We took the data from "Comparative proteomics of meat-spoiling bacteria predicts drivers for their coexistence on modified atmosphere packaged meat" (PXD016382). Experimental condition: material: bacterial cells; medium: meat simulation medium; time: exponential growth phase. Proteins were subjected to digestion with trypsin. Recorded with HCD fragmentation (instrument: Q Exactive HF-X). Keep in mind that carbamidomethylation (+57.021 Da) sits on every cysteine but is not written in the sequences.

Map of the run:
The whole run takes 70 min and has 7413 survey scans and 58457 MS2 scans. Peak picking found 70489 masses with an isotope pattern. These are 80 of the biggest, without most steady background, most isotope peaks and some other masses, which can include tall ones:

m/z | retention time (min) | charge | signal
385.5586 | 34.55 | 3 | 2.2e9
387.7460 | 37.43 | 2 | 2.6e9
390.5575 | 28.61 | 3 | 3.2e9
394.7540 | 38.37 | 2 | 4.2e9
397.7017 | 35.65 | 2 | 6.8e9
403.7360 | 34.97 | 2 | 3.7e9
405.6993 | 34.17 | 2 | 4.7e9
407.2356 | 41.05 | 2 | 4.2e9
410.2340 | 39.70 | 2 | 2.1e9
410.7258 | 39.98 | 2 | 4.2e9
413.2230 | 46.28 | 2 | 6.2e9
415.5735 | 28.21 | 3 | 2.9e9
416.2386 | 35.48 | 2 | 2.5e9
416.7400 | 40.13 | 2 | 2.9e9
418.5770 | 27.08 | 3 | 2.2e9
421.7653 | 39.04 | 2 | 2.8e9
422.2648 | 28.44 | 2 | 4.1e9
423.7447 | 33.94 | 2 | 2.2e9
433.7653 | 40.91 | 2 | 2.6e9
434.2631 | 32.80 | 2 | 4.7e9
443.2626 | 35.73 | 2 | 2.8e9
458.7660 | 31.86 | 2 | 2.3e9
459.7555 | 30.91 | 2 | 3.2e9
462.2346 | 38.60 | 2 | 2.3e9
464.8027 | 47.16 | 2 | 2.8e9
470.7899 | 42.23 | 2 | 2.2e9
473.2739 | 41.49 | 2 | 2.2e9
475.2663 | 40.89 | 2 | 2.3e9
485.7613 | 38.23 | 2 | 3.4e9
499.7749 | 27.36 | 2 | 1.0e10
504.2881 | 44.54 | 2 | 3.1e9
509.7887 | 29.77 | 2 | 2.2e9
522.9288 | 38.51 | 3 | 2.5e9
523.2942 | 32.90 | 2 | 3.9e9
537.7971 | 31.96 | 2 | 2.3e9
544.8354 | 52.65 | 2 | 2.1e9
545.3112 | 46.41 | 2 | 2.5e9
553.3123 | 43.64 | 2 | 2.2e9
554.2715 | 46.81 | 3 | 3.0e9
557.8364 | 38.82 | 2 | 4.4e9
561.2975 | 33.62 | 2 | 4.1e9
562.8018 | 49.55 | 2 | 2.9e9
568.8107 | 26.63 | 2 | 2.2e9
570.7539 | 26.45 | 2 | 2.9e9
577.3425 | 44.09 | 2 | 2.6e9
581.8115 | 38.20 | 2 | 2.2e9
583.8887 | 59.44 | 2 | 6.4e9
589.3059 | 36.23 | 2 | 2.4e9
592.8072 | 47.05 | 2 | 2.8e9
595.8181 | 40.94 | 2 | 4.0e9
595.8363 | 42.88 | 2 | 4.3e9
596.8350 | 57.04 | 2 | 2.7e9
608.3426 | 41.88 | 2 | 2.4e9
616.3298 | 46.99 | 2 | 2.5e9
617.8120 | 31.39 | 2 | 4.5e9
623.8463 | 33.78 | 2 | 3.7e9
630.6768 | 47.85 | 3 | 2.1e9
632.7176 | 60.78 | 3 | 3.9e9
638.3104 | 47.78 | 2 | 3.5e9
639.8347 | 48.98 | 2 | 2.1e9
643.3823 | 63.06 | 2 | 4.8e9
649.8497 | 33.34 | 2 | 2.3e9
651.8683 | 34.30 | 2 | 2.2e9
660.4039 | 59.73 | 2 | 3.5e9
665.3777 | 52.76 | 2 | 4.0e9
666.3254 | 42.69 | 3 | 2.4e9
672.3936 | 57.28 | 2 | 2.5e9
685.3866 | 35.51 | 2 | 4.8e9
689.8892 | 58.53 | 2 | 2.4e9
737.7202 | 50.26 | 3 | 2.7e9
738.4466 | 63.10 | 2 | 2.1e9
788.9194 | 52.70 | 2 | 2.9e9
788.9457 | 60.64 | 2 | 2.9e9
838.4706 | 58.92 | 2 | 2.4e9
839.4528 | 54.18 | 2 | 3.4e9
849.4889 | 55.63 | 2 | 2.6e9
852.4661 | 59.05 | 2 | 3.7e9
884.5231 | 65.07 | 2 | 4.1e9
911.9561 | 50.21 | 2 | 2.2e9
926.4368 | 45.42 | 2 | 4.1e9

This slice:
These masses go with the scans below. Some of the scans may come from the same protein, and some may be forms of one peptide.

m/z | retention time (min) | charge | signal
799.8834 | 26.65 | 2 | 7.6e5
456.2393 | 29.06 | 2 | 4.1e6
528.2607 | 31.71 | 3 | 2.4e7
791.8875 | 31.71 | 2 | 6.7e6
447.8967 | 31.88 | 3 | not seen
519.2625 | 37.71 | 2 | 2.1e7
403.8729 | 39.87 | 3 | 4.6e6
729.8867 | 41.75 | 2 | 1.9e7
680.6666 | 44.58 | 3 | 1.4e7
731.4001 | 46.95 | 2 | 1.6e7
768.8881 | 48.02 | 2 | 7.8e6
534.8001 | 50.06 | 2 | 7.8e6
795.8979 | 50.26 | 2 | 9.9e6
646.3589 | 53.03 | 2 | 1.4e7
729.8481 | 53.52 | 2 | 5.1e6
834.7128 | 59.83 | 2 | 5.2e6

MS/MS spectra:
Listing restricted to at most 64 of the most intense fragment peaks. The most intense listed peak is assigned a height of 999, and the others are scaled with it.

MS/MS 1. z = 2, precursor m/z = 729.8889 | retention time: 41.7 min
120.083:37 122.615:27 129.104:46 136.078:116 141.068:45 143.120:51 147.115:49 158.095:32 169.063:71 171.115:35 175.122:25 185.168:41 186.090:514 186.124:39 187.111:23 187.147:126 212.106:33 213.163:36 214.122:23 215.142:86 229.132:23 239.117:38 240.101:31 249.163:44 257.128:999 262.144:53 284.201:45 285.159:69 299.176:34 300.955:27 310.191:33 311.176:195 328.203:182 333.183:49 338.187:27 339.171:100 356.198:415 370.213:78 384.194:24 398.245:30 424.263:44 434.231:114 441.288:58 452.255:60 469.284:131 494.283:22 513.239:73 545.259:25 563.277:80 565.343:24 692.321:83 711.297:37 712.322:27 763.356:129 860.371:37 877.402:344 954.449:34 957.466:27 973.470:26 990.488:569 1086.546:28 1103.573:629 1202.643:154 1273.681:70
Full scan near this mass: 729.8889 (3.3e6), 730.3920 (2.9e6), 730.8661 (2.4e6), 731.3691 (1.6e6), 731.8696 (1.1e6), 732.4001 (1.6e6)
Call: ANAVILNAEETADK (98%)
Protein: Endonuclease MutS2 (mutSB, A0A1D2L830)
Fragment assignments:
120.083 37 ?
122.615 27 ?
129.104 46 y1-H2O+
136.078 116 ?
141.068 45 ?
143.120 51 int AV-CO
147.115 49 y1+
158.095 32 a2+
169.063 71 b2-NH3+
171.115 35 int AV
175.122 25 ?
185.168 41 int VI-CO
186.090 514 b2+
186.124 39 ?
187.111 23 ?
187.147 126 ?
212.106 33 ?
213.163 36 int VI
214.122 23 ?
215.142 86 ?
229.132 23 a3+
239.117 38 b3-H2O+
240.101 31 b3-NH3+
249.163 44 ?
257.128 999 b3+
262.144 53 y2+
284.201 45 int AVI
285.159 69 int NAV
299.176 34 int LNA
300.955 27 ?
310.191 33 ?
311.176 195 ?
328.203 182 a4+
333.183 49 y3+
338.187 27 b4-H2O+
339.171 100 b4-NH3+
356.198 415 b4+
370.213 78 ?
384.194 24 ?
398.245 30 int NAVI
424.263 44 ?
434.231 114 y4+
441.288 58 a5+
452.255 60 b5-NH3+
469.284 131 b5+
494.283 22 ?
513.239 73 ?
545.259 25 ?
563.277 80 y5+
565.343 24 b6-NH3+
692.321 83 y6+
711.297 37 ?
712.322 27 ?
763.356 129 y7+
860.371 37 y8-NH3+
877.402 344 y8+
954.449 34 ?
957.466 27 ?
973.470 26 y9-NH3+
990.488 569 y9+
1086.546 28 y10-NH3+
1103.573 629 y10+
1202.643 154 y11+
1273.681 70 y12+

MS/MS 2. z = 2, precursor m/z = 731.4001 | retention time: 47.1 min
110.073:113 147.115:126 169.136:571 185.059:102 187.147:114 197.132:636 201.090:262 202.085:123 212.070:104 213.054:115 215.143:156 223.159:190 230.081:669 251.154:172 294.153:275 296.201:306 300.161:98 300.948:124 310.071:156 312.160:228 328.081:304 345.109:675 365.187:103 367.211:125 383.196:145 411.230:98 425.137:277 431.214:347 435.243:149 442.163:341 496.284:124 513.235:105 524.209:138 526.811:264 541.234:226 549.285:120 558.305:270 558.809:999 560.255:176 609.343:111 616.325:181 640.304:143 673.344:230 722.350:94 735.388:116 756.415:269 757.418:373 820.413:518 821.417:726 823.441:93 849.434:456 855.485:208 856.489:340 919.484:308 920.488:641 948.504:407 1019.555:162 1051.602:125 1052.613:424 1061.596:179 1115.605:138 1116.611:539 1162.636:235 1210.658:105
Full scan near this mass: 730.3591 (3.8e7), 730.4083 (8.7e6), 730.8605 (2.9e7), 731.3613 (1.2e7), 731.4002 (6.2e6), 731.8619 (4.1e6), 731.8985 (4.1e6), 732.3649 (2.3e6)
Call: EAVTLVNSVNPYR (90%)
Protein: Threonine synthase (thrC, A0A1D2LFQ4)
Fragment assignments:
110.073 113 ?
147.115 126 ?
169.136 571 ?
185.059 102 ?
187.147 114 ?
197.132 636 ?
201.090 262 b2+
202.085 123 ?
212.070 104 ?
213.054 115 ?
215.143 156 ?
223.159 190 ?
230.081 669 ?
251.154 172 ?
294.153 275 ?
296.201 306 ?
300.161 98 b3+
300.948 124 ?
310.071 156 ?
312.160 228 ?
328.081 304 ?
345.109 675 ?
365.187 103 ?
367.211 125 ?
383.196 145 b4-H2O+
411.230 98 ?
425.137 277 ?
431.214 347 ?
435.243 149 y3+
442.163 341 ?
496.284 124 b5-H2O+
513.235 105 ?
524.209 138 ?
526.811 264 ?
541.234 226 ?
549.285 120 y4+
558.305 270 ?
558.809 999 ?
560.255 176 ?
609.343 111 ?
616.325 181 ?
640.304 143 ?
673.344 230 ?
722.350 94 ?
735.388 116 y6+
756.415 269 ?
757.418 373 ?
820.413 518 ?
821.417 726 ?
823.441 93 ?
849.434 456 y7+
855.485 208 ?
856.489 340 ?
919.484 308 ?
920.488 641 ?
948.504 407 y8+
1019.555 162 ?
1051.602 125 ?
1052.613 424 ?
1061.596 179 y9+
1115.605 138 ?
1116.611 539 ?
1162.636 235 y10+
1210.658 105 ?
Probable co-eluting peptide: DNDPVVFLEHM[+15.9949]K (2+, m/z 730.36): 147.115 = y1+; 230.081 = b2+; 294.153 = y2+; 345.109 = b3+; 431.214 = y3+; 442.163 = b4+; 541.234 = b5+; 560.255 = y4+; 640.304 = b6+; 673.344 = y5+; 820.413 = y6+; 919.484 = y7+; 1115.605 = y9+

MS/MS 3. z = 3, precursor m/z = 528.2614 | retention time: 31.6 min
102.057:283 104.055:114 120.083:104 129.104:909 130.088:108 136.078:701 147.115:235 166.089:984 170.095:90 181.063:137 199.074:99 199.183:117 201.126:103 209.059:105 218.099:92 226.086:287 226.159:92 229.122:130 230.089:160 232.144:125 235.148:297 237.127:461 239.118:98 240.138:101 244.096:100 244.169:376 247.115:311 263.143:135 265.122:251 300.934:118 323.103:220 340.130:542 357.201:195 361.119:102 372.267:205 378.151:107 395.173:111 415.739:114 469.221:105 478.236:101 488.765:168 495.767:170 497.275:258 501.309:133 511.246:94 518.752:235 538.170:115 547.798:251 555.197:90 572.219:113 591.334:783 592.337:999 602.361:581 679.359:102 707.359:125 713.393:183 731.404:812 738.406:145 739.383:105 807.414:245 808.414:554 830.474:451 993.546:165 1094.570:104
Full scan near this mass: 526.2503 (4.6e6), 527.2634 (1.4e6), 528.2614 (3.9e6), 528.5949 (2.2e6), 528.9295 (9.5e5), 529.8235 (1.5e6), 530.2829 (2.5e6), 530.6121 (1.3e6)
Call: ENNMTYVETEKPK (99%)
Protein: Endonuclease MutS2 (mutSB, A0A1D2L830)
Fragment assignments:
102.057 283 a1+
104.055 114 Imm-M
120.083 104 ?
129.104 909 y1-H2O+
130.088 108 y1-NH3+
136.078 701 Imm-Y
147.115 235 y1+
166.089 984 ?
170.095 90 ?
181.063 137 ?
199.074 99 ?
199.183 117 ?
201.126 103 ?
209.059 105 ?
218.099 92 ?
226.086 287 b2-H2O+
226.159 92 y2-H2O+
229.122 130 ?
230.089 160 ?
232.144 125 ?
235.148 297 ?
237.127 461 ?
239.118 98 ?
240.138 101 ?
244.096 100 b2+
244.169 376 y2+
247.115 311 ?
263.143 135 ?
265.122 251 ?
300.934 118 ?
323.103 220 ?
340.130 542 b3-H2O+
357.201 195 y6-H2O++
361.119 102 ?
372.267 205 y3+
378.151 107 ?
395.173 111 ?
415.739 114 y7++
469.221 105 ?
478.236 101 ?
488.765 168 y8-NH3++
495.767 170 ?
497.275 258 y8++
501.309 133 y4+
511.246 94 ?
518.752 235 ?
538.170 115 ?
547.798 251 y9++
555.197 90 ?
572.219 113 b5-H2O+
591.334 783 ?
592.337 999 ?
602.361 581 y5+
679.359 102 ?
707.359 125 ?
713.393 183 y6-H2O+
731.404 812 y6+
738.406 145 ?
739.383 105 ?
807.414 245 ?
808.414 554 ?
830.474 451 y7+
993.546 165 y8+
1094.570 104 ?

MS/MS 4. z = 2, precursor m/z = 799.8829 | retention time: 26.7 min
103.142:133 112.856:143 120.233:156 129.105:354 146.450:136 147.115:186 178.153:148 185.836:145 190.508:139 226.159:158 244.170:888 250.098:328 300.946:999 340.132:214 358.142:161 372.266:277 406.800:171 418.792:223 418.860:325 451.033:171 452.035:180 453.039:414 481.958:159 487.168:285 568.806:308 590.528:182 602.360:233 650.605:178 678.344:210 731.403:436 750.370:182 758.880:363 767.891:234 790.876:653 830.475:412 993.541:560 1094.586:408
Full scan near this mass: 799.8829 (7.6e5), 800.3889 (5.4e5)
Against scan 3, this peptide measures about 15.99 Da heavier. The peaks in common include scan 3's y1+, y2+, y3+, y5+, y6+, y7+ and y8+.
Call: ENNM[+15.9949]TYVETEKPK (99%)
Protein: Endonuclease MutS2 (mutSB, A0A1D2L830)
Fragment assignments:
103.142 133 ?
112.856 143 ?
120.233 156 ?
129.105 354 y1-H2O+
146.450 136 ?
147.115 186 y1+
178.153 148 ?
185.836 145 ?
190.508 139 ?
226.159 158 y2-H2O+
244.170 888 y2+
250.098 328 ?
300.946 999 ?
340.132 214 b3-H2O+
358.142 161 b3+
372.266 277 y3+
406.800 171 ?
418.792 223 ?
418.860 325 ?
451.033 171 ?
452.035 180 ?
453.039 414 ?
481.958 159 ?
487.168 285 b4-H2O+
568.806 308 ?
590.528 182 ?
602.360 233 y5+
650.605 178 ?
678.344 210 y11++
731.403 436 y6+
750.370 182 ?
758.880 363 ?
767.891 234 ?
790.876 653 p-H2O++
830.475 412 y7+
993.541 560 y8+
1094.586 408 y9+

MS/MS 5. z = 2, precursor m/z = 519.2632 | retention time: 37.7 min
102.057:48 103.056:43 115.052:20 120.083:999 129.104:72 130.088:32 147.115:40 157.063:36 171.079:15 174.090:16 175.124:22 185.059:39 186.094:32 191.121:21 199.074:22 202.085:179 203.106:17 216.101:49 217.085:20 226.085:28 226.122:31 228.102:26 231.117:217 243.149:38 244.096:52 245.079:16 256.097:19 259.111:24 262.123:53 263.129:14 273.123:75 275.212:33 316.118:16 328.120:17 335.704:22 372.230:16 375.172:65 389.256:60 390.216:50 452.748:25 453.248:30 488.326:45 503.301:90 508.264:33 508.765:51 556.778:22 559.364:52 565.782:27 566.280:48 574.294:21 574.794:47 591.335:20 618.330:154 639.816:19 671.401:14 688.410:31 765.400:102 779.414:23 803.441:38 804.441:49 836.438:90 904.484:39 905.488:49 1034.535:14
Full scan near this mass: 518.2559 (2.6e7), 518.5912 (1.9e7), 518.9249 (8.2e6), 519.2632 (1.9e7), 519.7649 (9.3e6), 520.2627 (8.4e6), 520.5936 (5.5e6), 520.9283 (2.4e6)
Call: SNAFDISQR (99%)
Protein: Endonuclease MutS2 (mutSB, A0A1D2L830)
Fragment assignments:
102.057 48 ?
103.056 43 ?
115.052 20 ?
120.083 999 Imm-F
129.104 72 ?
130.088 32 ?
147.115 40 ?
157.063 36 ?
171.079 15 ?
174.090 16 a2+
175.124 22 y1+
185.059 39 b2-NH3+
186.094 32 ?
191.121 21 ?
199.074 22 ?
202.085 179 b2+
203.106 17 ?
216.101 49 int SQ
217.085 20 ?
226.085 28 ?
226.122 31 ?
228.102 26 ?
231.117 217 ?
243.149 38 y4-H2O++
244.096 52 ?
245.079 16 ?
256.097 19 b3-NH3+
259.111 24 ?
262.123 53 ?
263.129 14 ?
273.123 75 b3+
275.212 33 ?
316.118 16 ?
328.120 17 ?
335.704 22 ?
372.230 16 ?
375.172 65 ?
389.256 60 ?
390.216 50 y3+
452.748 25 ?
453.248 30 ?
488.326 45 ?
503.301 90 y4+
508.264 33 ?
508.765 51 ?
556.778 22 ?
559.364 52 ?
565.782 27 ?
566.280 48 ?
574.294 21 ?
574.794 47 ?
591.335 20 ?
618.330 154 y5+
639.816 19 ?
671.401 14 ?
688.410 31 ?
765.400 102 y6+
779.414 23 ?
803.441 38 ?
804.441 49 ?
836.438 90 y7+
904.484 39 ?
905.488 49 ?
1034.535 14 ?

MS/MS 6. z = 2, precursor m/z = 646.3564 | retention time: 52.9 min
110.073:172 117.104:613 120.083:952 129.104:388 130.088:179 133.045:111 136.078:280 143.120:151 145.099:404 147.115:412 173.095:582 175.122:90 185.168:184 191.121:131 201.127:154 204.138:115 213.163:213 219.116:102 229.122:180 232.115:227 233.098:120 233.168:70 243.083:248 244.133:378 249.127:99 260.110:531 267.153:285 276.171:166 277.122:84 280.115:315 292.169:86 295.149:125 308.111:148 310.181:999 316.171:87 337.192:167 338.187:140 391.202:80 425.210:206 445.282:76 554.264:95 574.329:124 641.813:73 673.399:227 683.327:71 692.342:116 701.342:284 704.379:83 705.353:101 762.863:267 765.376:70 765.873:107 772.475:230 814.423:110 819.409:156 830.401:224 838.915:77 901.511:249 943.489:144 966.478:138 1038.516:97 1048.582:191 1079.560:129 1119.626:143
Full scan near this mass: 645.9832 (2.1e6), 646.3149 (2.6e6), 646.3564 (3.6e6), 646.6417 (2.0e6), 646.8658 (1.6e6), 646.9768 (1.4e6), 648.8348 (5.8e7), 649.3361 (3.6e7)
Call: TAAFEVVEQLGK (99%)
Protein: Threonine synthase (thrC, A0A1D2LFQ4)
Fragment assignments:
110.073 172 ?
117.104 613 ?
120.083 952 Imm-F
129.104 388 y1-H2O+
130.088 179 y1-NH3+
133.045 111 ?
136.078 280 ?
143.120 151 ?
145.099 404 a2+
147.115 412 y1+
173.095 582 b2+
175.122 90 ?
185.168 184 ?
191.121 131 ?
201.127 154 ?
204.138 115 y2+
213.163 213 ?
219.116 102 ?
229.122 180 ?
232.115 227 ?
233.098 120 ?
233.168 70 ?
243.083 248 ?
244.133 378 b3+
249.127 99 ?
260.110 531 ?
267.153 285 ?
276.171 166 ?
277.122 84 ?
280.115 315 ?
292.169 86 ?
295.149 125 ?
308.111 148 ?
310.181 999 ?
316.171 87 ?
337.192 167 ?
338.187 140 ?
391.202 80 b4+
425.210 206 ?
445.282 76 y4+
554.264 95 ?
574.329 124 y5+
641.813 73 ?
673.399 227 y6+
683.327 71 ?
692.342 116 ?
701.342 284 ?
704.379 83 ?
705.353 101 ?
762.863 267 ?
765.376 70 ?
765.873 107 ?
772.475 230 y7+
814.423 110 ?
819.409 156 ?
830.401 224 ?
838.915 77 ?
901.511 249 y8+
943.489 144 ?
966.478 138 ?
1038.516 97 ?
1048.582 191 y9+
1079.560 129 ?
1119.626 143 y10+
Probable co-eluting peptide: LVLFDGNSLASR (2+, m/z 646.36): 175.122 = y1+; 213.163 = b2+; 704.379 = y7+; 819.409 = y8+; 966.478 = y9+; 1079.560 = y10+

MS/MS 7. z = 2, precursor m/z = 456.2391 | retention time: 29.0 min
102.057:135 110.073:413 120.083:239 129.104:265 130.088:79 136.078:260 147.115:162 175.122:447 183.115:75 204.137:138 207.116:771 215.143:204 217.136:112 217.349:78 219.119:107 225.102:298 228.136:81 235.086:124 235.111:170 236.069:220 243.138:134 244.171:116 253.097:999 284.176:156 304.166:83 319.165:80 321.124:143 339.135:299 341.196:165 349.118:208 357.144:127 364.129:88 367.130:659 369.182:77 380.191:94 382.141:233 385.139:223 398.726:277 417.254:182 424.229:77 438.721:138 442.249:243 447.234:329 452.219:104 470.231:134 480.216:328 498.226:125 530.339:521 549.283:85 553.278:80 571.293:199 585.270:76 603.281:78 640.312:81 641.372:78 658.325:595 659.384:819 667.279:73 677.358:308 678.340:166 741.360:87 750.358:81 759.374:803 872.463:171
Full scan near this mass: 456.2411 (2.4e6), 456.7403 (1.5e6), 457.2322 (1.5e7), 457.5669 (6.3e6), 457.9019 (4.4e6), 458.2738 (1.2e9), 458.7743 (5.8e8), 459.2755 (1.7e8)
Call: DHELIER (98%)
Protein: Endonuclease MutS2 (mutSB, A0A1D2L830)
Fragment assignments:
102.057 135 Imm-E
110.073 413 Imm-H
120.083 239 ?
129.104 265 ?
130.088 79 ?
136.078 260 ?
147.115 162 ?
175.122 447 y1+
183.115 75 ?
204.137 138 ?
207.116 771 ?
215.143 204 ?
217.136 112 ?
217.349 78 ?
219.119 107 ?
225.102 298 a2+
228.136 81 ?
235.086 124 b2-H2O+
235.111 170 ?
236.069 220 ?
243.138 134 ?
244.171 116 ?
253.097 999 b2+
284.176 156 ?
304.166 83 y2+
319.165 80 ?
321.124 143 ?
339.135 299 ?
341.196 165 ?
349.118 208 ?
357.144 127 ?
364.129 88 b3-H2O+
367.130 659 ?
369.182 77 b6++
380.191 94 ?
382.141 233 b3+
385.139 223 ?
398.726 277 y6++
417.254 182 y3+
424.229 77 ?
438.721 138 ?
442.249 243 ?
447.234 329 p-H2O++
452.219 104 ?
470.231 134 ?
480.216 328 ?
498.226 125 ?
530.339 521 y4+
549.283 85 ?
553.278 80 ?
571.293 199 ?
585.270 76 ?
603.281 78 ?
640.312 81 ?
641.372 78 y5-H2O+
658.325 595 ?
659.384 819 y5+
667.279 73 ?
677.358 308 ?
678.340 166 ?
741.360 87 ?
750.358 81 ?
759.374 803 ?
872.463 171 ?

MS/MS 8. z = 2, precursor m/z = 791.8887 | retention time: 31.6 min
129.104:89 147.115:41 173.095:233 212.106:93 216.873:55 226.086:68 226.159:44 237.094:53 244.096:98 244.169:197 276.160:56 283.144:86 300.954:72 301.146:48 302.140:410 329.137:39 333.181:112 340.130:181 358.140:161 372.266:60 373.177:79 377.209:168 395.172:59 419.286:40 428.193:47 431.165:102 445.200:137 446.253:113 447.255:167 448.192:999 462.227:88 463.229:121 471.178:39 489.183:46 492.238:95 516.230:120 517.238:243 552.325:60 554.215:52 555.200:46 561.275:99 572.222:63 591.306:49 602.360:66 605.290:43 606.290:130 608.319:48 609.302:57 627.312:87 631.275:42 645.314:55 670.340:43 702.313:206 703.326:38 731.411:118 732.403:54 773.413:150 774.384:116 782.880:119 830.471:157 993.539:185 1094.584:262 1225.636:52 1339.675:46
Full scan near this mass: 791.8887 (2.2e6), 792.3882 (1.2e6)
Same neutral mass as scan 3, in a different charge state and at about the same time. The peaks in common include that scan's b2+, y1+, y2+, y3+, y5+, y6+, y7+ and y8+.
Call: ENNMTYVETEKPK (99%)
Protein: Endonuclease MutS2 (mutSB, A0A1D2L830)
Fragment assignments:
129.104 89 y1-H2O+
147.115 41 y1+
173.095 233 ?
212.106 93 ?
216.873 55 ?
226.086 68 b2-H2O+
226.159 44 y2-H2O+
237.094 53 ?
244.096 98 b2+
244.169 197 y2+
276.160 56 ?
283.144 86 ?
300.954 72 ?
301.146 48 ?
302.140 410 ?
329.137 39 ?
333.181 112 ?
340.130 181 b3-H2O+
358.140 161 b3+
372.266 60 y3+
373.177 79 ?
377.209 168 ?
395.172 59 ?
419.286 40 ?
428.193 47 ?
431.165 102 ?
445.200 137 ?
446.253 113 ?
447.255 167 ?
448.192 999 ?
462.227 88 ?
463.229 121 ?
471.178 39 b4-H2O+
489.183 46 b4+
492.238 95 ?
516.230 120 ?
517.238 243 ?
552.325 60 ?
554.215 52 ?
555.200 46 ?
561.275 99 ?
572.222 63 b5-H2O+
591.306 49 ?
602.360 66 y5+
605.290 43 ?
606.290 130 ?
608.319 48 ?
609.302 57 ?
627.312 87 ?
631.275 42 ?
645.314 55 ?
670.340 43 y11++
702.313 206 ?
703.326 38 ?
731.411 118 y6+
732.403 54 ?
773.413 150 ?
774.384 116 ?
782.880 119 p-H2O++
830.471 157 y7+
993.539 185 y8+
1094.584 262 y9+
1225.636 52 y10+
1339.675 46 y11+

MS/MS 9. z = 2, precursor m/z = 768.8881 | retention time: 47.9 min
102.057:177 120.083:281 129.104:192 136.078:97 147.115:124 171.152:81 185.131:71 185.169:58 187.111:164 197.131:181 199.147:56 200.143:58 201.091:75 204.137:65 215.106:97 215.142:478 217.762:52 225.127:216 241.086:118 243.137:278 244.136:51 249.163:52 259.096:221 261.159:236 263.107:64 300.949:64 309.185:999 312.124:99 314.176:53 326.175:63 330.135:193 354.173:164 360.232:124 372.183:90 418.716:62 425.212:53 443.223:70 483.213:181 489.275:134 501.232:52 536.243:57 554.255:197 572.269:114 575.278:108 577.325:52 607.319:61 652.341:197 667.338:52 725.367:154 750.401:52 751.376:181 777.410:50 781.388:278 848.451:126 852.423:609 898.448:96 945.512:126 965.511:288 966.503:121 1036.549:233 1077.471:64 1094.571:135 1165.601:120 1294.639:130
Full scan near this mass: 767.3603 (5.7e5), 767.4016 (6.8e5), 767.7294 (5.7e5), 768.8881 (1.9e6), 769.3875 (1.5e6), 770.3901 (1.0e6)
Call: ELEEALAEYEVNK (99%)
Protein: Endonuclease MutS2 (mutSB, A0A1D2L830)
Fragment assignments:
102.057 177 a1+
120.083 281 ?
129.104 192 y1-H2O+
136.078 97 Imm-Y
147.115 124 y1+
171.152 81 ?
185.131 71 int AL
185.169 58 ?
187.111 164 ?
197.131 181 ?
199.147 56 ?
200.143 58 ?
201.091 75 int EA
204.137 65 ?
215.106 97 ?
215.142 478 a2+
217.762 52 ?
225.127 216 b2-H2O+
241.086 118 int EE-H2O
243.137 278 b2+
244.136 51 y2-NH3+
249.163 52 ?
259.096 221 int EE
261.159 236 y2+
263.107 64 ?
300.949 64 ?
309.185 999 ?
312.124 99 int EEA-H2O
314.176 53 int EAL
326.175 63 ?
330.135 193 int EEA
354.173 164 b3-H2O+
360.232 124 y3+
372.183 90 b3+
418.716 62 ?
425.212 53 ?
443.223 70 int LEEA
483.213 181 b4-H2O+
489.275 134 y4+
501.232 52 b4+
536.243 57 ?
554.255 197 b5-H2O+
572.269 114 b5+
575.278 108 ?
577.325 52 ?
607.319 61 ?
652.341 197 y5+
667.338 52 b6-H2O+
725.367 154 ?
750.401 52 ?
751.376 181 ?
777.410 50 ?
781.388 278 y6+
848.451 126 ?
852.423 609 y7+
898.448 96 ?
945.512 126 ?
965.511 288 y8+
966.503 121 ?
1036.549 233 y9+
1077.471 64 ?
1094.571 135 ?
1165.601 120 y10+
1294.639 130 y11+

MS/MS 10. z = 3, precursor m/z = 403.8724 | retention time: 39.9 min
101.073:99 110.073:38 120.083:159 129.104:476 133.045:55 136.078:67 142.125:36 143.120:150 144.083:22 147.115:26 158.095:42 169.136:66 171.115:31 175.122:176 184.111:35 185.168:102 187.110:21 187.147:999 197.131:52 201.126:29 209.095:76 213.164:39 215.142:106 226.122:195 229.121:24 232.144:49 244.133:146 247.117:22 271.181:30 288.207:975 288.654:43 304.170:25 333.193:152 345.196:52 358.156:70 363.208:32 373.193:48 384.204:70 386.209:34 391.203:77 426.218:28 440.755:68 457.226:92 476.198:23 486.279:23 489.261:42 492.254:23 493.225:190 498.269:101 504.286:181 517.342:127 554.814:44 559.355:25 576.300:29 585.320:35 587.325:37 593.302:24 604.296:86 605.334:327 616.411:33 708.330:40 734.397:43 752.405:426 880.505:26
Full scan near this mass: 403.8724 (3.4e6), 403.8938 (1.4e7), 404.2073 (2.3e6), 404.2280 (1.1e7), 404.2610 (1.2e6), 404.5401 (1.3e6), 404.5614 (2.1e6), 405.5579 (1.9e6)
Call: GYHVFICTGR (99%)
Protein: Cof-type HAD-IIB family hydrolase (CNY62_08400, A0A1D2LX28)
Fragment assignments:
101.073 99 ?
110.073 38 Imm-H
120.083 159 Imm-F
129.104 476 ?
133.045 55 Imm-C(cam)
136.078 67 Imm-Y
142.125 36 ?
143.120 150 ?
144.083 22 ?
147.115 26 ?
158.095 42 y1-NH3+
169.136 66 ?
171.115 31 ?
175.122 176 y1+
184.111 35 ?
185.168 102 ?
187.110 21 ?
187.147 999 ?
197.131 52 ?
201.126 29 ?
209.095 76 ?
213.164 39 ?
215.142 106 ?
226.122 195 ?
229.121 24 ?
232.144 49 y2+
244.133 146 ?
247.117 22 y4++
271.181 30 ?
288.207 975 ?
288.654 43 ?
304.170 25 ?
333.193 152 y3+
345.196 52 ?
358.156 70 b3+
363.208 32 ?
373.193 48 ?
384.204 70 ?
386.209 34 ?
391.203 77 ?
426.218 28 ?
440.755 68 ?
457.226 92 b4+
476.198 23 y4-NH3+
486.279 23 ?
489.261 42 ?
492.254 23 ?
493.225 190 y4+
498.269 101 ?
504.286 181 ?
517.342 127 ?
554.814 44 ?
559.355 25 ?
576.300 29 a5+
585.320 35 ?
587.325 37 ?
593.302 24 ?
604.296 86 b5+
605.334 327 ?
616.411 33 ?
708.330 40 ?
734.397 43 ?
752.405 426 ?
880.505 26 ?
Probable co-eluting peptide: TLDKFTTDIR (3+, m/z 403.89): 215.142 = b2+; 288.207 = y2+; 504.286 = y4+; 605.334 = b5+; 752.405 = y6+; 880.505 = y7+

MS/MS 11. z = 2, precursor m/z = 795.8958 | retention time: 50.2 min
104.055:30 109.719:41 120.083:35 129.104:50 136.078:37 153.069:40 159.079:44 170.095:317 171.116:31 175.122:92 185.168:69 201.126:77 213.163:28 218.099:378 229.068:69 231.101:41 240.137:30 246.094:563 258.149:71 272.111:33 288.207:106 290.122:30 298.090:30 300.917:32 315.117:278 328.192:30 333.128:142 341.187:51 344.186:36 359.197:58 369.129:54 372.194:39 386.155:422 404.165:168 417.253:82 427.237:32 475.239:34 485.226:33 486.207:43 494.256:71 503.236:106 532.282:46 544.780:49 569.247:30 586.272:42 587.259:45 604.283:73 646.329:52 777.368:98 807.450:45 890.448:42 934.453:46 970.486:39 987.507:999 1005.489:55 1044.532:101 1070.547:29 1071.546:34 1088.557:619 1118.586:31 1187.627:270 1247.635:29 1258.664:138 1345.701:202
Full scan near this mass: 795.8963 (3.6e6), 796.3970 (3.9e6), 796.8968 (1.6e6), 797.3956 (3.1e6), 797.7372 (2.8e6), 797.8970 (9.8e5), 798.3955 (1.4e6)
Call: NMSAVTPIMNDELR (99%)
Protein: Endonuclease MutS2 (mutSB, A0A1D2L830)
Fragment assignments:
104.055 30 Imm-M
109.719 41 ?
120.083 35 ?
129.104 50 ?
136.078 37 ?
153.069 40 ?
159.079 44 int SA
170.095 317 ?
171.116 31 int AV
175.122 92 y1+
185.168 69 ?
201.126 77 int VT
213.163 28 ?
218.099 378 a2+
229.068 69 b2-NH3+
231.101 41 ?
240.137 30 int SAV-H2O
246.094 563 b2+
258.149 71 int SAV
272.111 33 int MSA-H2O
288.207 106 y2+
290.122 30 int MSA
298.090 30 ?
300.917 32 ?
315.117 278 b3-H2O+
328.192 30 ?
333.128 142 b3+
341.187 51 ?
344.186 36 ?
359.197 58 int SAVT
369.129 54 ?
372.194 39 ?
386.155 422 b4-H2O+
404.165 168 b4+
417.253 82 y3+
427.237 32 ?
475.239 34 a5+
485.226 33 b5-H2O+
486.207 43 b5-NH3+
494.256 71 y8++
503.236 106 b5+
532.282 46 y4+
544.780 49 y9++
569.247 30 ?
586.272 42 b6-H2O+
587.259 45 b6-NH3+
604.283 73 b6+
646.329 52 y5+
777.368 98 y6+
807.450 45 ?
890.448 42 y7+
934.453 46 ?
970.486 39 y8-NH3+
987.507 999 y8+
1005.489 55 ?
1044.532 101 ?
1070.547 29 y9-H2O+
1071.546 34 y9-H2O+ iso1
1088.557 619 y9+
1118.586 31 ?
1187.627 270 y10+
1247.635 29 ?
1258.664 138 y11+
1345.701 202 y12+

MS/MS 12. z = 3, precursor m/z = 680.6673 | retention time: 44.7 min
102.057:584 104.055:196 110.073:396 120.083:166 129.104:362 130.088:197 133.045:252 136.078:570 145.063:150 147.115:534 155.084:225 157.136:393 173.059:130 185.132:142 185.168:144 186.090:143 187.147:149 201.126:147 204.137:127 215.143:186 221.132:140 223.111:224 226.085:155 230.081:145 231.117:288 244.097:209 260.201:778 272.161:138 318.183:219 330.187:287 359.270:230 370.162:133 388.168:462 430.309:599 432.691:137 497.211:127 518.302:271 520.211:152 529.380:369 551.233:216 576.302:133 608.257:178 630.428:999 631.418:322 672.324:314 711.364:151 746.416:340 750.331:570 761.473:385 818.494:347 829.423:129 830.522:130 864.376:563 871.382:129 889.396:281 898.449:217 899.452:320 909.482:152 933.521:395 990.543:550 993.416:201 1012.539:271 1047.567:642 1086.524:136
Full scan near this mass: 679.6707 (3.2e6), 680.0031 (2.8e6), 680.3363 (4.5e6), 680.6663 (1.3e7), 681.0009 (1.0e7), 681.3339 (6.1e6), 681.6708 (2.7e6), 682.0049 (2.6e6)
Call: SYHYGAANEGGN[+0.9840]GMTVAVLK (98%)
Protein: Endonuclease MutS2 (mutSB, A0A1D2L830)
Fragment assignments:
102.057 584 Imm-E
104.055 196 Imm-M
110.073 396 Imm-H
120.083 166 ?
129.104 362 y1-H2O+
130.088 197 y1-NH3+
133.045 252 ?
136.078 570 Imm-Y
145.063 150 int GN[+0.9840]-CO
147.115 534 y1+
155.084 225 ?
157.136 393 ?
173.059 130 int GN[+0.9840]
185.132 142 ?
185.168 144 ?
186.090 143 int AN
187.147 149 ?
201.126 147 int TV
204.137 127 ?
215.143 186 ?
221.132 140 ?
223.111 224 a2+
226.085 155 int NE-H2O
230.081 145 int GGN[+0.9840]
231.117 288 ?
244.097 209 int NE
260.201 778 y2+
272.161 138 ?
318.183 219 ?
330.187 287 ?
359.270 230 y3+
370.162 133 ?
388.168 462 b3+
430.309 599 y4+
432.691 137 b8++
497.211 127 b9++
518.302 271 ?
520.211 152 ?
529.380 369 y5+
551.233 216 b4+
576.302 133 ?
608.257 178 b5+
630.428 999 y6+
631.418 322 ?
672.324 314 ?
711.364 151 ?
746.416 340 ?
750.331 570 b7+
761.473 385 y7+
818.494 347 y8+
829.423 129 ?
830.522 130 ?
864.376 563 b8+
871.382 129 ?
889.396 281 ?
898.449 217 ?
899.452 320 ?
909.482 152 ?
933.521 395 y9+
990.543 550 y10+
993.416 201 b9+
1012.539 271 ?
1047.567 642 y11+
1086.524 136 ?

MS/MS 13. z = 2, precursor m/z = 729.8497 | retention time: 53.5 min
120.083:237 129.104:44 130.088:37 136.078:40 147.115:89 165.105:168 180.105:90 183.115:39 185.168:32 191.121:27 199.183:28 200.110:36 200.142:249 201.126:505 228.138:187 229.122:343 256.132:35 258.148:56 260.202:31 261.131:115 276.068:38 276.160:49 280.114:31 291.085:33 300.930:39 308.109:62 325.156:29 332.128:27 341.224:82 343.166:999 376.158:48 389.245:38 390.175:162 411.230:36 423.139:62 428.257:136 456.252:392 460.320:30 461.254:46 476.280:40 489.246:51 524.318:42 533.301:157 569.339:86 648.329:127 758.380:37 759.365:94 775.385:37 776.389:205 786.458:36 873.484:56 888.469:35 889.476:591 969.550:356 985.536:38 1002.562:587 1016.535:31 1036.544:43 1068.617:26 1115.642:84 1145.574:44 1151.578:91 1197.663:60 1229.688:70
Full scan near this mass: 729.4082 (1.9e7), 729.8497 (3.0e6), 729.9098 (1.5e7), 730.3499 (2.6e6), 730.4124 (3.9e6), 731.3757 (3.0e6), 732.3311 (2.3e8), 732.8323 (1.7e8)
Call: FCDYSYYSILK (90%)
Protein: N-acetyltransferase (ynaD, A0A1D2KWN8)
Fragment assignments:
120.083 237 Imm-F
129.104 44 y1-H2O+
130.088 37 y1-NH3+
136.078 40 Imm-Y
147.115 89 y1+
165.105 168 ?
180.105 90 ?
183.115 39 ?
185.168 32 ?
191.121 27 ?
199.183 28 ?
200.110 36 ?
200.142 249 ?
201.126 505 ?
228.138 187 ?
229.122 343 ?
256.132 35 ?
258.148 56 ?
260.202 31 y2+
261.131 115 ?
276.068 38 ?
276.160 49 ?
280.114 31 a2+
291.085 33 ?
300.930 39 ?
308.109 62 b2+
325.156 29 ?
332.128 27 ?
341.224 82 ?
343.166 999 ?
376.158 48 ?
389.245 38 ?
390.175 162 ?
411.230 36 ?
423.139 62 b3+
428.257 136 ?
456.252 392 ?
460.320 30 y4+
461.254 46 ?
476.280 40 ?
489.246 51 ?
524.318 42 ?
533.301 157 ?
569.339 86 ?
648.329 127 ?
758.380 37 ?
759.365 94 ?
775.385 37 ?
776.389 205 ?
786.458 36 y6+
873.484 56 y7+
888.469 35 ?
889.476 591 ?
969.550 356 ?
985.536 38 ?
1002.562 587 ?
1016.535 31 ?
1036.544 43 y8+
1068.617 26 ?
1115.642 84 ?
1145.574 44 ?
1151.578 91 y9+
1197.663 60 ?
1229.688 70 ?
Probable co-eluting peptide: DINIILQDGSIEK (2+, m/z 729.41): 229.122 = b2+; 276.160 = y2+; 343.166 = b3+; 389.245 = y3+; 456.252 = b4+; 476.280 = y4+; 533.301 = y5+; 569.339 = b5+; 648.329 = y6+; 776.389 = y7+; 889.476 = y8+; 1002.562 = y9+; 1115.642 = y10+; 1229.688 = y11+

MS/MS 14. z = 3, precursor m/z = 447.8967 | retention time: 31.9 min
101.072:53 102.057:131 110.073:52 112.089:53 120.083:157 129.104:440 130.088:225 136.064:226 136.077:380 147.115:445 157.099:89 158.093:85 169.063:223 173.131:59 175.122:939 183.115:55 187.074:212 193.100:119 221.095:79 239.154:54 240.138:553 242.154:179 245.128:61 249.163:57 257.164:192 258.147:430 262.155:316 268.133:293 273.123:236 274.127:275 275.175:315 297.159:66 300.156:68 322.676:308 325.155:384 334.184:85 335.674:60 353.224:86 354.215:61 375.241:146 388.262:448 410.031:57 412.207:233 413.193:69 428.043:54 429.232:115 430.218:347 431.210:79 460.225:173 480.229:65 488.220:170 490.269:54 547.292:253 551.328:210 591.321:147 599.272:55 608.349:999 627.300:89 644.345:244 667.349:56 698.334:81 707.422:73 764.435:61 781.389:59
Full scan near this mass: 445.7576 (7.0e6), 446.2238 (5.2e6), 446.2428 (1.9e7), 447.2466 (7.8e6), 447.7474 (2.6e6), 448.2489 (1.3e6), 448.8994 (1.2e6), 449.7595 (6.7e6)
Call: VNHEFAPGDTVR (99%)
Protein: Endonuclease MutS2 (mutSB, A0A1D2L830)
Fragment assignments:
101.072 53 ?
102.057 131 Imm-E
110.073 52 Imm-H
112.089 53 Imm-R-NH3
120.083 157 Imm-F
129.104 440 ?
130.088 225 ?
136.064 226 ?
136.077 380 ?
147.115 445 ?
157.099 89 ?
158.093 85 y1-NH3+
169.063 223 ?
173.131 59 ?
175.122 939 y1+
183.115 55 ?
187.074 212 ?
193.100 119 ?
221.095 79 ?
239.154 54 ?
240.138 553 ?
242.154 179 ?
245.128 61 ?
249.163 57 ?
257.164 192 y2-NH3+
258.147 430 ?
262.155 316 ?
268.133 293 ?
273.123 236 ?
274.127 275 ?
275.175 315 ?
297.159 66 ?
300.156 68 ?
322.676 308 y6++
325.155 384 ?
334.184 85 ?
335.674 60 ?
353.224 86 ?
354.215 61 ?
375.241 146 y3+
388.262 448 ?
410.031 57 ?
412.207 233 ?
413.193 69 ?
428.043 54 ?
429.232 115 ?
430.218 347 ?
431.210 79 ?
460.225 173 ?
480.229 65 b4+
488.220 170 ?
490.269 54 y4+
547.292 253 y5+
551.328 210 ?
591.321 147 ?
599.272 55 ?
608.349 999 ?
627.300 89 b5+
644.345 244 y6+
667.349 56 ?
698.334 81 b6+
707.422 73 ?
764.435 61 ?
781.389 59 ?

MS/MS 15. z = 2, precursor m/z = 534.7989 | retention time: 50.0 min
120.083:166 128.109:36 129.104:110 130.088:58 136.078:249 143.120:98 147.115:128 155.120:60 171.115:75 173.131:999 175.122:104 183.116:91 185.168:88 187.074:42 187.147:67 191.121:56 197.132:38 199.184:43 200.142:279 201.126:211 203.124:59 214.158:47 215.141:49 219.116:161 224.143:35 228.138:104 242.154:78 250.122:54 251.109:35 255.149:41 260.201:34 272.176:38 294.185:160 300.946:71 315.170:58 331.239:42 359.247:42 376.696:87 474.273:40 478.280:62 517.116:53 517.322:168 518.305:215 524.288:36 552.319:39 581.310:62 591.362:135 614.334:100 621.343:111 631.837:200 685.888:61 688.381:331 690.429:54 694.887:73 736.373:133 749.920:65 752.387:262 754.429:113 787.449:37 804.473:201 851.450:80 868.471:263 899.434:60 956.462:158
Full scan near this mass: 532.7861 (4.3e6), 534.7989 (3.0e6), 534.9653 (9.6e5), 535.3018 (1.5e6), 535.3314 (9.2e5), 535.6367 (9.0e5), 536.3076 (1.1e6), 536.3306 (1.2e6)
Call: SLNYLM[+15.9949]ALK (99%)
Protein: Cof-type HAD-IIB family hydrolase (CNY62_08400, A0A1D2LX28)
Fragment assignments:
120.083 166 ?
128.109 36 ?
129.104 110 y1-H2O+
130.088 58 y1-NH3+
136.078 249 Imm-Y
143.120 98 ?
147.115 128 y1+
155.120 60 ?
171.115 75 ?
173.131 999 a2+
175.122 104 ?
183.116 91 b2-H2O+
185.168 88 ?
187.074 42 ?
187.147 67 ?
191.121 56 ?
197.132 38 ?
199.184 43 ?
200.142 279 ?
201.126 211 b2+
203.124 59 ?
214.158 47 ?
215.141 49 ?
219.116 161 ?
224.143 35 ?
228.138 104 ?
242.154 78 ?
250.122 54 ?
251.109 35 ?
255.149 41 ?
260.201 34 y2+
272.176 38 ?
294.185 160 ?
300.946 71 ?
315.170 58 b3+
331.239 42 y3+
359.247 42 ?
376.696 87 ?
474.273 40 ?
478.280 62 y4+
517.116 53 ?
517.322 168 ?
518.305 215 ?
524.288 36 ?
552.319 39 ?
581.310 62 ?
591.362 135 y5+
614.334 100 ?
621.343 111 ?
631.837 200 ?
685.888 61 ?
688.381 331 ?
690.429 54 y6-CH4SO+
694.887 73 ?
736.373 133 ?
749.920 65 ?
752.387 262 ?
754.429 113 y6+
787.449 37 ?
804.473 201 y7-CH4SO+
851.450 80 y7-NH3+
868.471 263 y7+
899.434 60 ?
956.462 158 ?
Probable co-eluting peptide: LGYDFDIAR (2+, m/z 535.28): 171.115 = b2+; 175.122 = y1+; 359.247 = y3+; 474.273 = y4+; 621.343 = y5+; 736.373 = y6+; 899.434 = y7+; 956.462 = y8+

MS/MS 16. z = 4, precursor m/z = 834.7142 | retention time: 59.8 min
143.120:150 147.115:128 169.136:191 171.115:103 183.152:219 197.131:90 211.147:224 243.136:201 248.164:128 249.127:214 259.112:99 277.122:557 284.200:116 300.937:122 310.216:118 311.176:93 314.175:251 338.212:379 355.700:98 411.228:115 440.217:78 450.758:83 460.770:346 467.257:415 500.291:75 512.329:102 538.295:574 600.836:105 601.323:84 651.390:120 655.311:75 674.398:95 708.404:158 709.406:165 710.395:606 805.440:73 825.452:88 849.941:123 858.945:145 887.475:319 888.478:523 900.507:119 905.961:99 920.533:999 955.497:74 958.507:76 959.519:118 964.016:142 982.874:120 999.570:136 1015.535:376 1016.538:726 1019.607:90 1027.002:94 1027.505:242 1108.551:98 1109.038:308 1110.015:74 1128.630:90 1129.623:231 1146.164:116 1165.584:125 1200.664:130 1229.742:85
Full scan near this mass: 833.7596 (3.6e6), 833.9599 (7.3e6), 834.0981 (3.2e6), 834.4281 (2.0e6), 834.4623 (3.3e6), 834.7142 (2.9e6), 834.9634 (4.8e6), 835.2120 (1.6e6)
Call: EFLPVNENTPLLSLHEGNTPLVPLPHLSEK isolated at M+1 (55%)
Protein: Threonine synthase (thrC, A0A1D2LFQ4), if the peptide is right
Fragment assignments:
143.120 150 ?
147.115 128 y1+
169.136 191 ?
171.115 103 ?
183.152 219 ?
197.131 90 ?
211.147 224 ?
243.136 201 ?
248.164 128 ?
249.127 214 a2+
259.112 99 b2-H2O+
277.122 557 b2+
284.200 116 ?
300.937 122 ?
310.216 118 int LPV
311.176 93 int PVN
314.175 251 ?
338.212 379 ?
355.700 98 y6++
411.228 115 ?
440.217 78 ?
450.758 83 ?
460.770 346 y8++
467.257 415 ?
500.291 75 ?
512.329 102 ?
538.295 574 ?
600.836 105 ?
601.323 84 ?
651.390 120 ?
655.311 75 int PVNENT
674.398 95 ?
708.404 158 ?
709.406 165 ?
710.395 606 y6+
805.440 73 ?
825.452 88 ?
849.941 123 ?
858.945 145 ?
887.475 319 ?
888.478 523 ?
900.507 119 ?
905.961 99 ?
920.533 999 y8+
955.497 74 ?
958.507 76 ?
959.519 118 ?
964.016 142 ?
982.874 120 ?
999.570 136 ?
1015.535 376 ?
1016.538 726 ?
1019.607 90 y9+
1027.002 94 ?
1027.505 242 ?
1108.551 98 ?
1109.038 308 ?
1110.015 74 ?
1128.630 90 ?
1129.623 231 ?
1146.164 116 y21++
1165.584 125 ?
1200.664 130 ?
1229.742 85 y11+

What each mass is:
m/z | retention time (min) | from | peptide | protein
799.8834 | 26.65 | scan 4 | ENNM[+15.9949]TYVETEKPK | mutSB
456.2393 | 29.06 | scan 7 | DHELIER | mutSB
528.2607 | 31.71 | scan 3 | ENNMTYVETEKPK | mutSB
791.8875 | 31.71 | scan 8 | ENNMTYVETEKPK | mutSB
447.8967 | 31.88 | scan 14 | VNHEFAPGDTVR | mutSB
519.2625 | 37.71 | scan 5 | SNAFDISQR | mutSB
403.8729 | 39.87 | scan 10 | GYHVFICTGR | Cof-type HAD-IIB family hydrolase (A0A1D2LX28)
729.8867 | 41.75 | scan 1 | ANAVILNAEETADK | mutSB
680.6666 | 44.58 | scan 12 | SYHYGAANEGGN[+0.9840]GMTVAVLK | mutSB
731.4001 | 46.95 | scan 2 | EAVTLVNSVNPYR | thrC
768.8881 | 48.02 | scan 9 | ELEEALAEYEVNK | mutSB
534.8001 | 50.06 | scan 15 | SLNYLM[+15.9949]ALK | Cof-type HAD-IIB family hydrolase (A0A1D2LX28)
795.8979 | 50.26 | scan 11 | NMSAVTPIMNDELR | mutSB
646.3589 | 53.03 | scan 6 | TAAFEVVEQLGK | thrC
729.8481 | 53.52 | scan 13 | FCDYSYYSILK | ynaD
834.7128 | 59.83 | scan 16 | EFLPVNENTPLLSLHEGNTPLVPLPHLSEK isolated at M+1 (uncertain) | thrC, if the peptide is right

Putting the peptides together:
- Scans 1, 3, 4, 5, 7, 8, 9, 11, 12 and 14: 8 peptides of Endonuclease MutS2 (mutSB, A0A1D2L830). These scans cover residues 288-301, 489-497, 553-565, 576-589, 607-613, 636-647, 679-691 and 765-784 of its 784 residues.
- Scans 2 and 6: 2 peptides of Threonine synthase (thrC, A0A1D2LFQ4). These scans cover residues 146-158 and 164-175 of its 351 residues. Scan 16 may belong here too.
- Scans 10 and 15: 2 peptides of Cof-type HAD-IIB family hydrolase (CNY62_08400, A0A1D2LX28). These scans cover residues 28-36 and 39-48 of its 285 residues.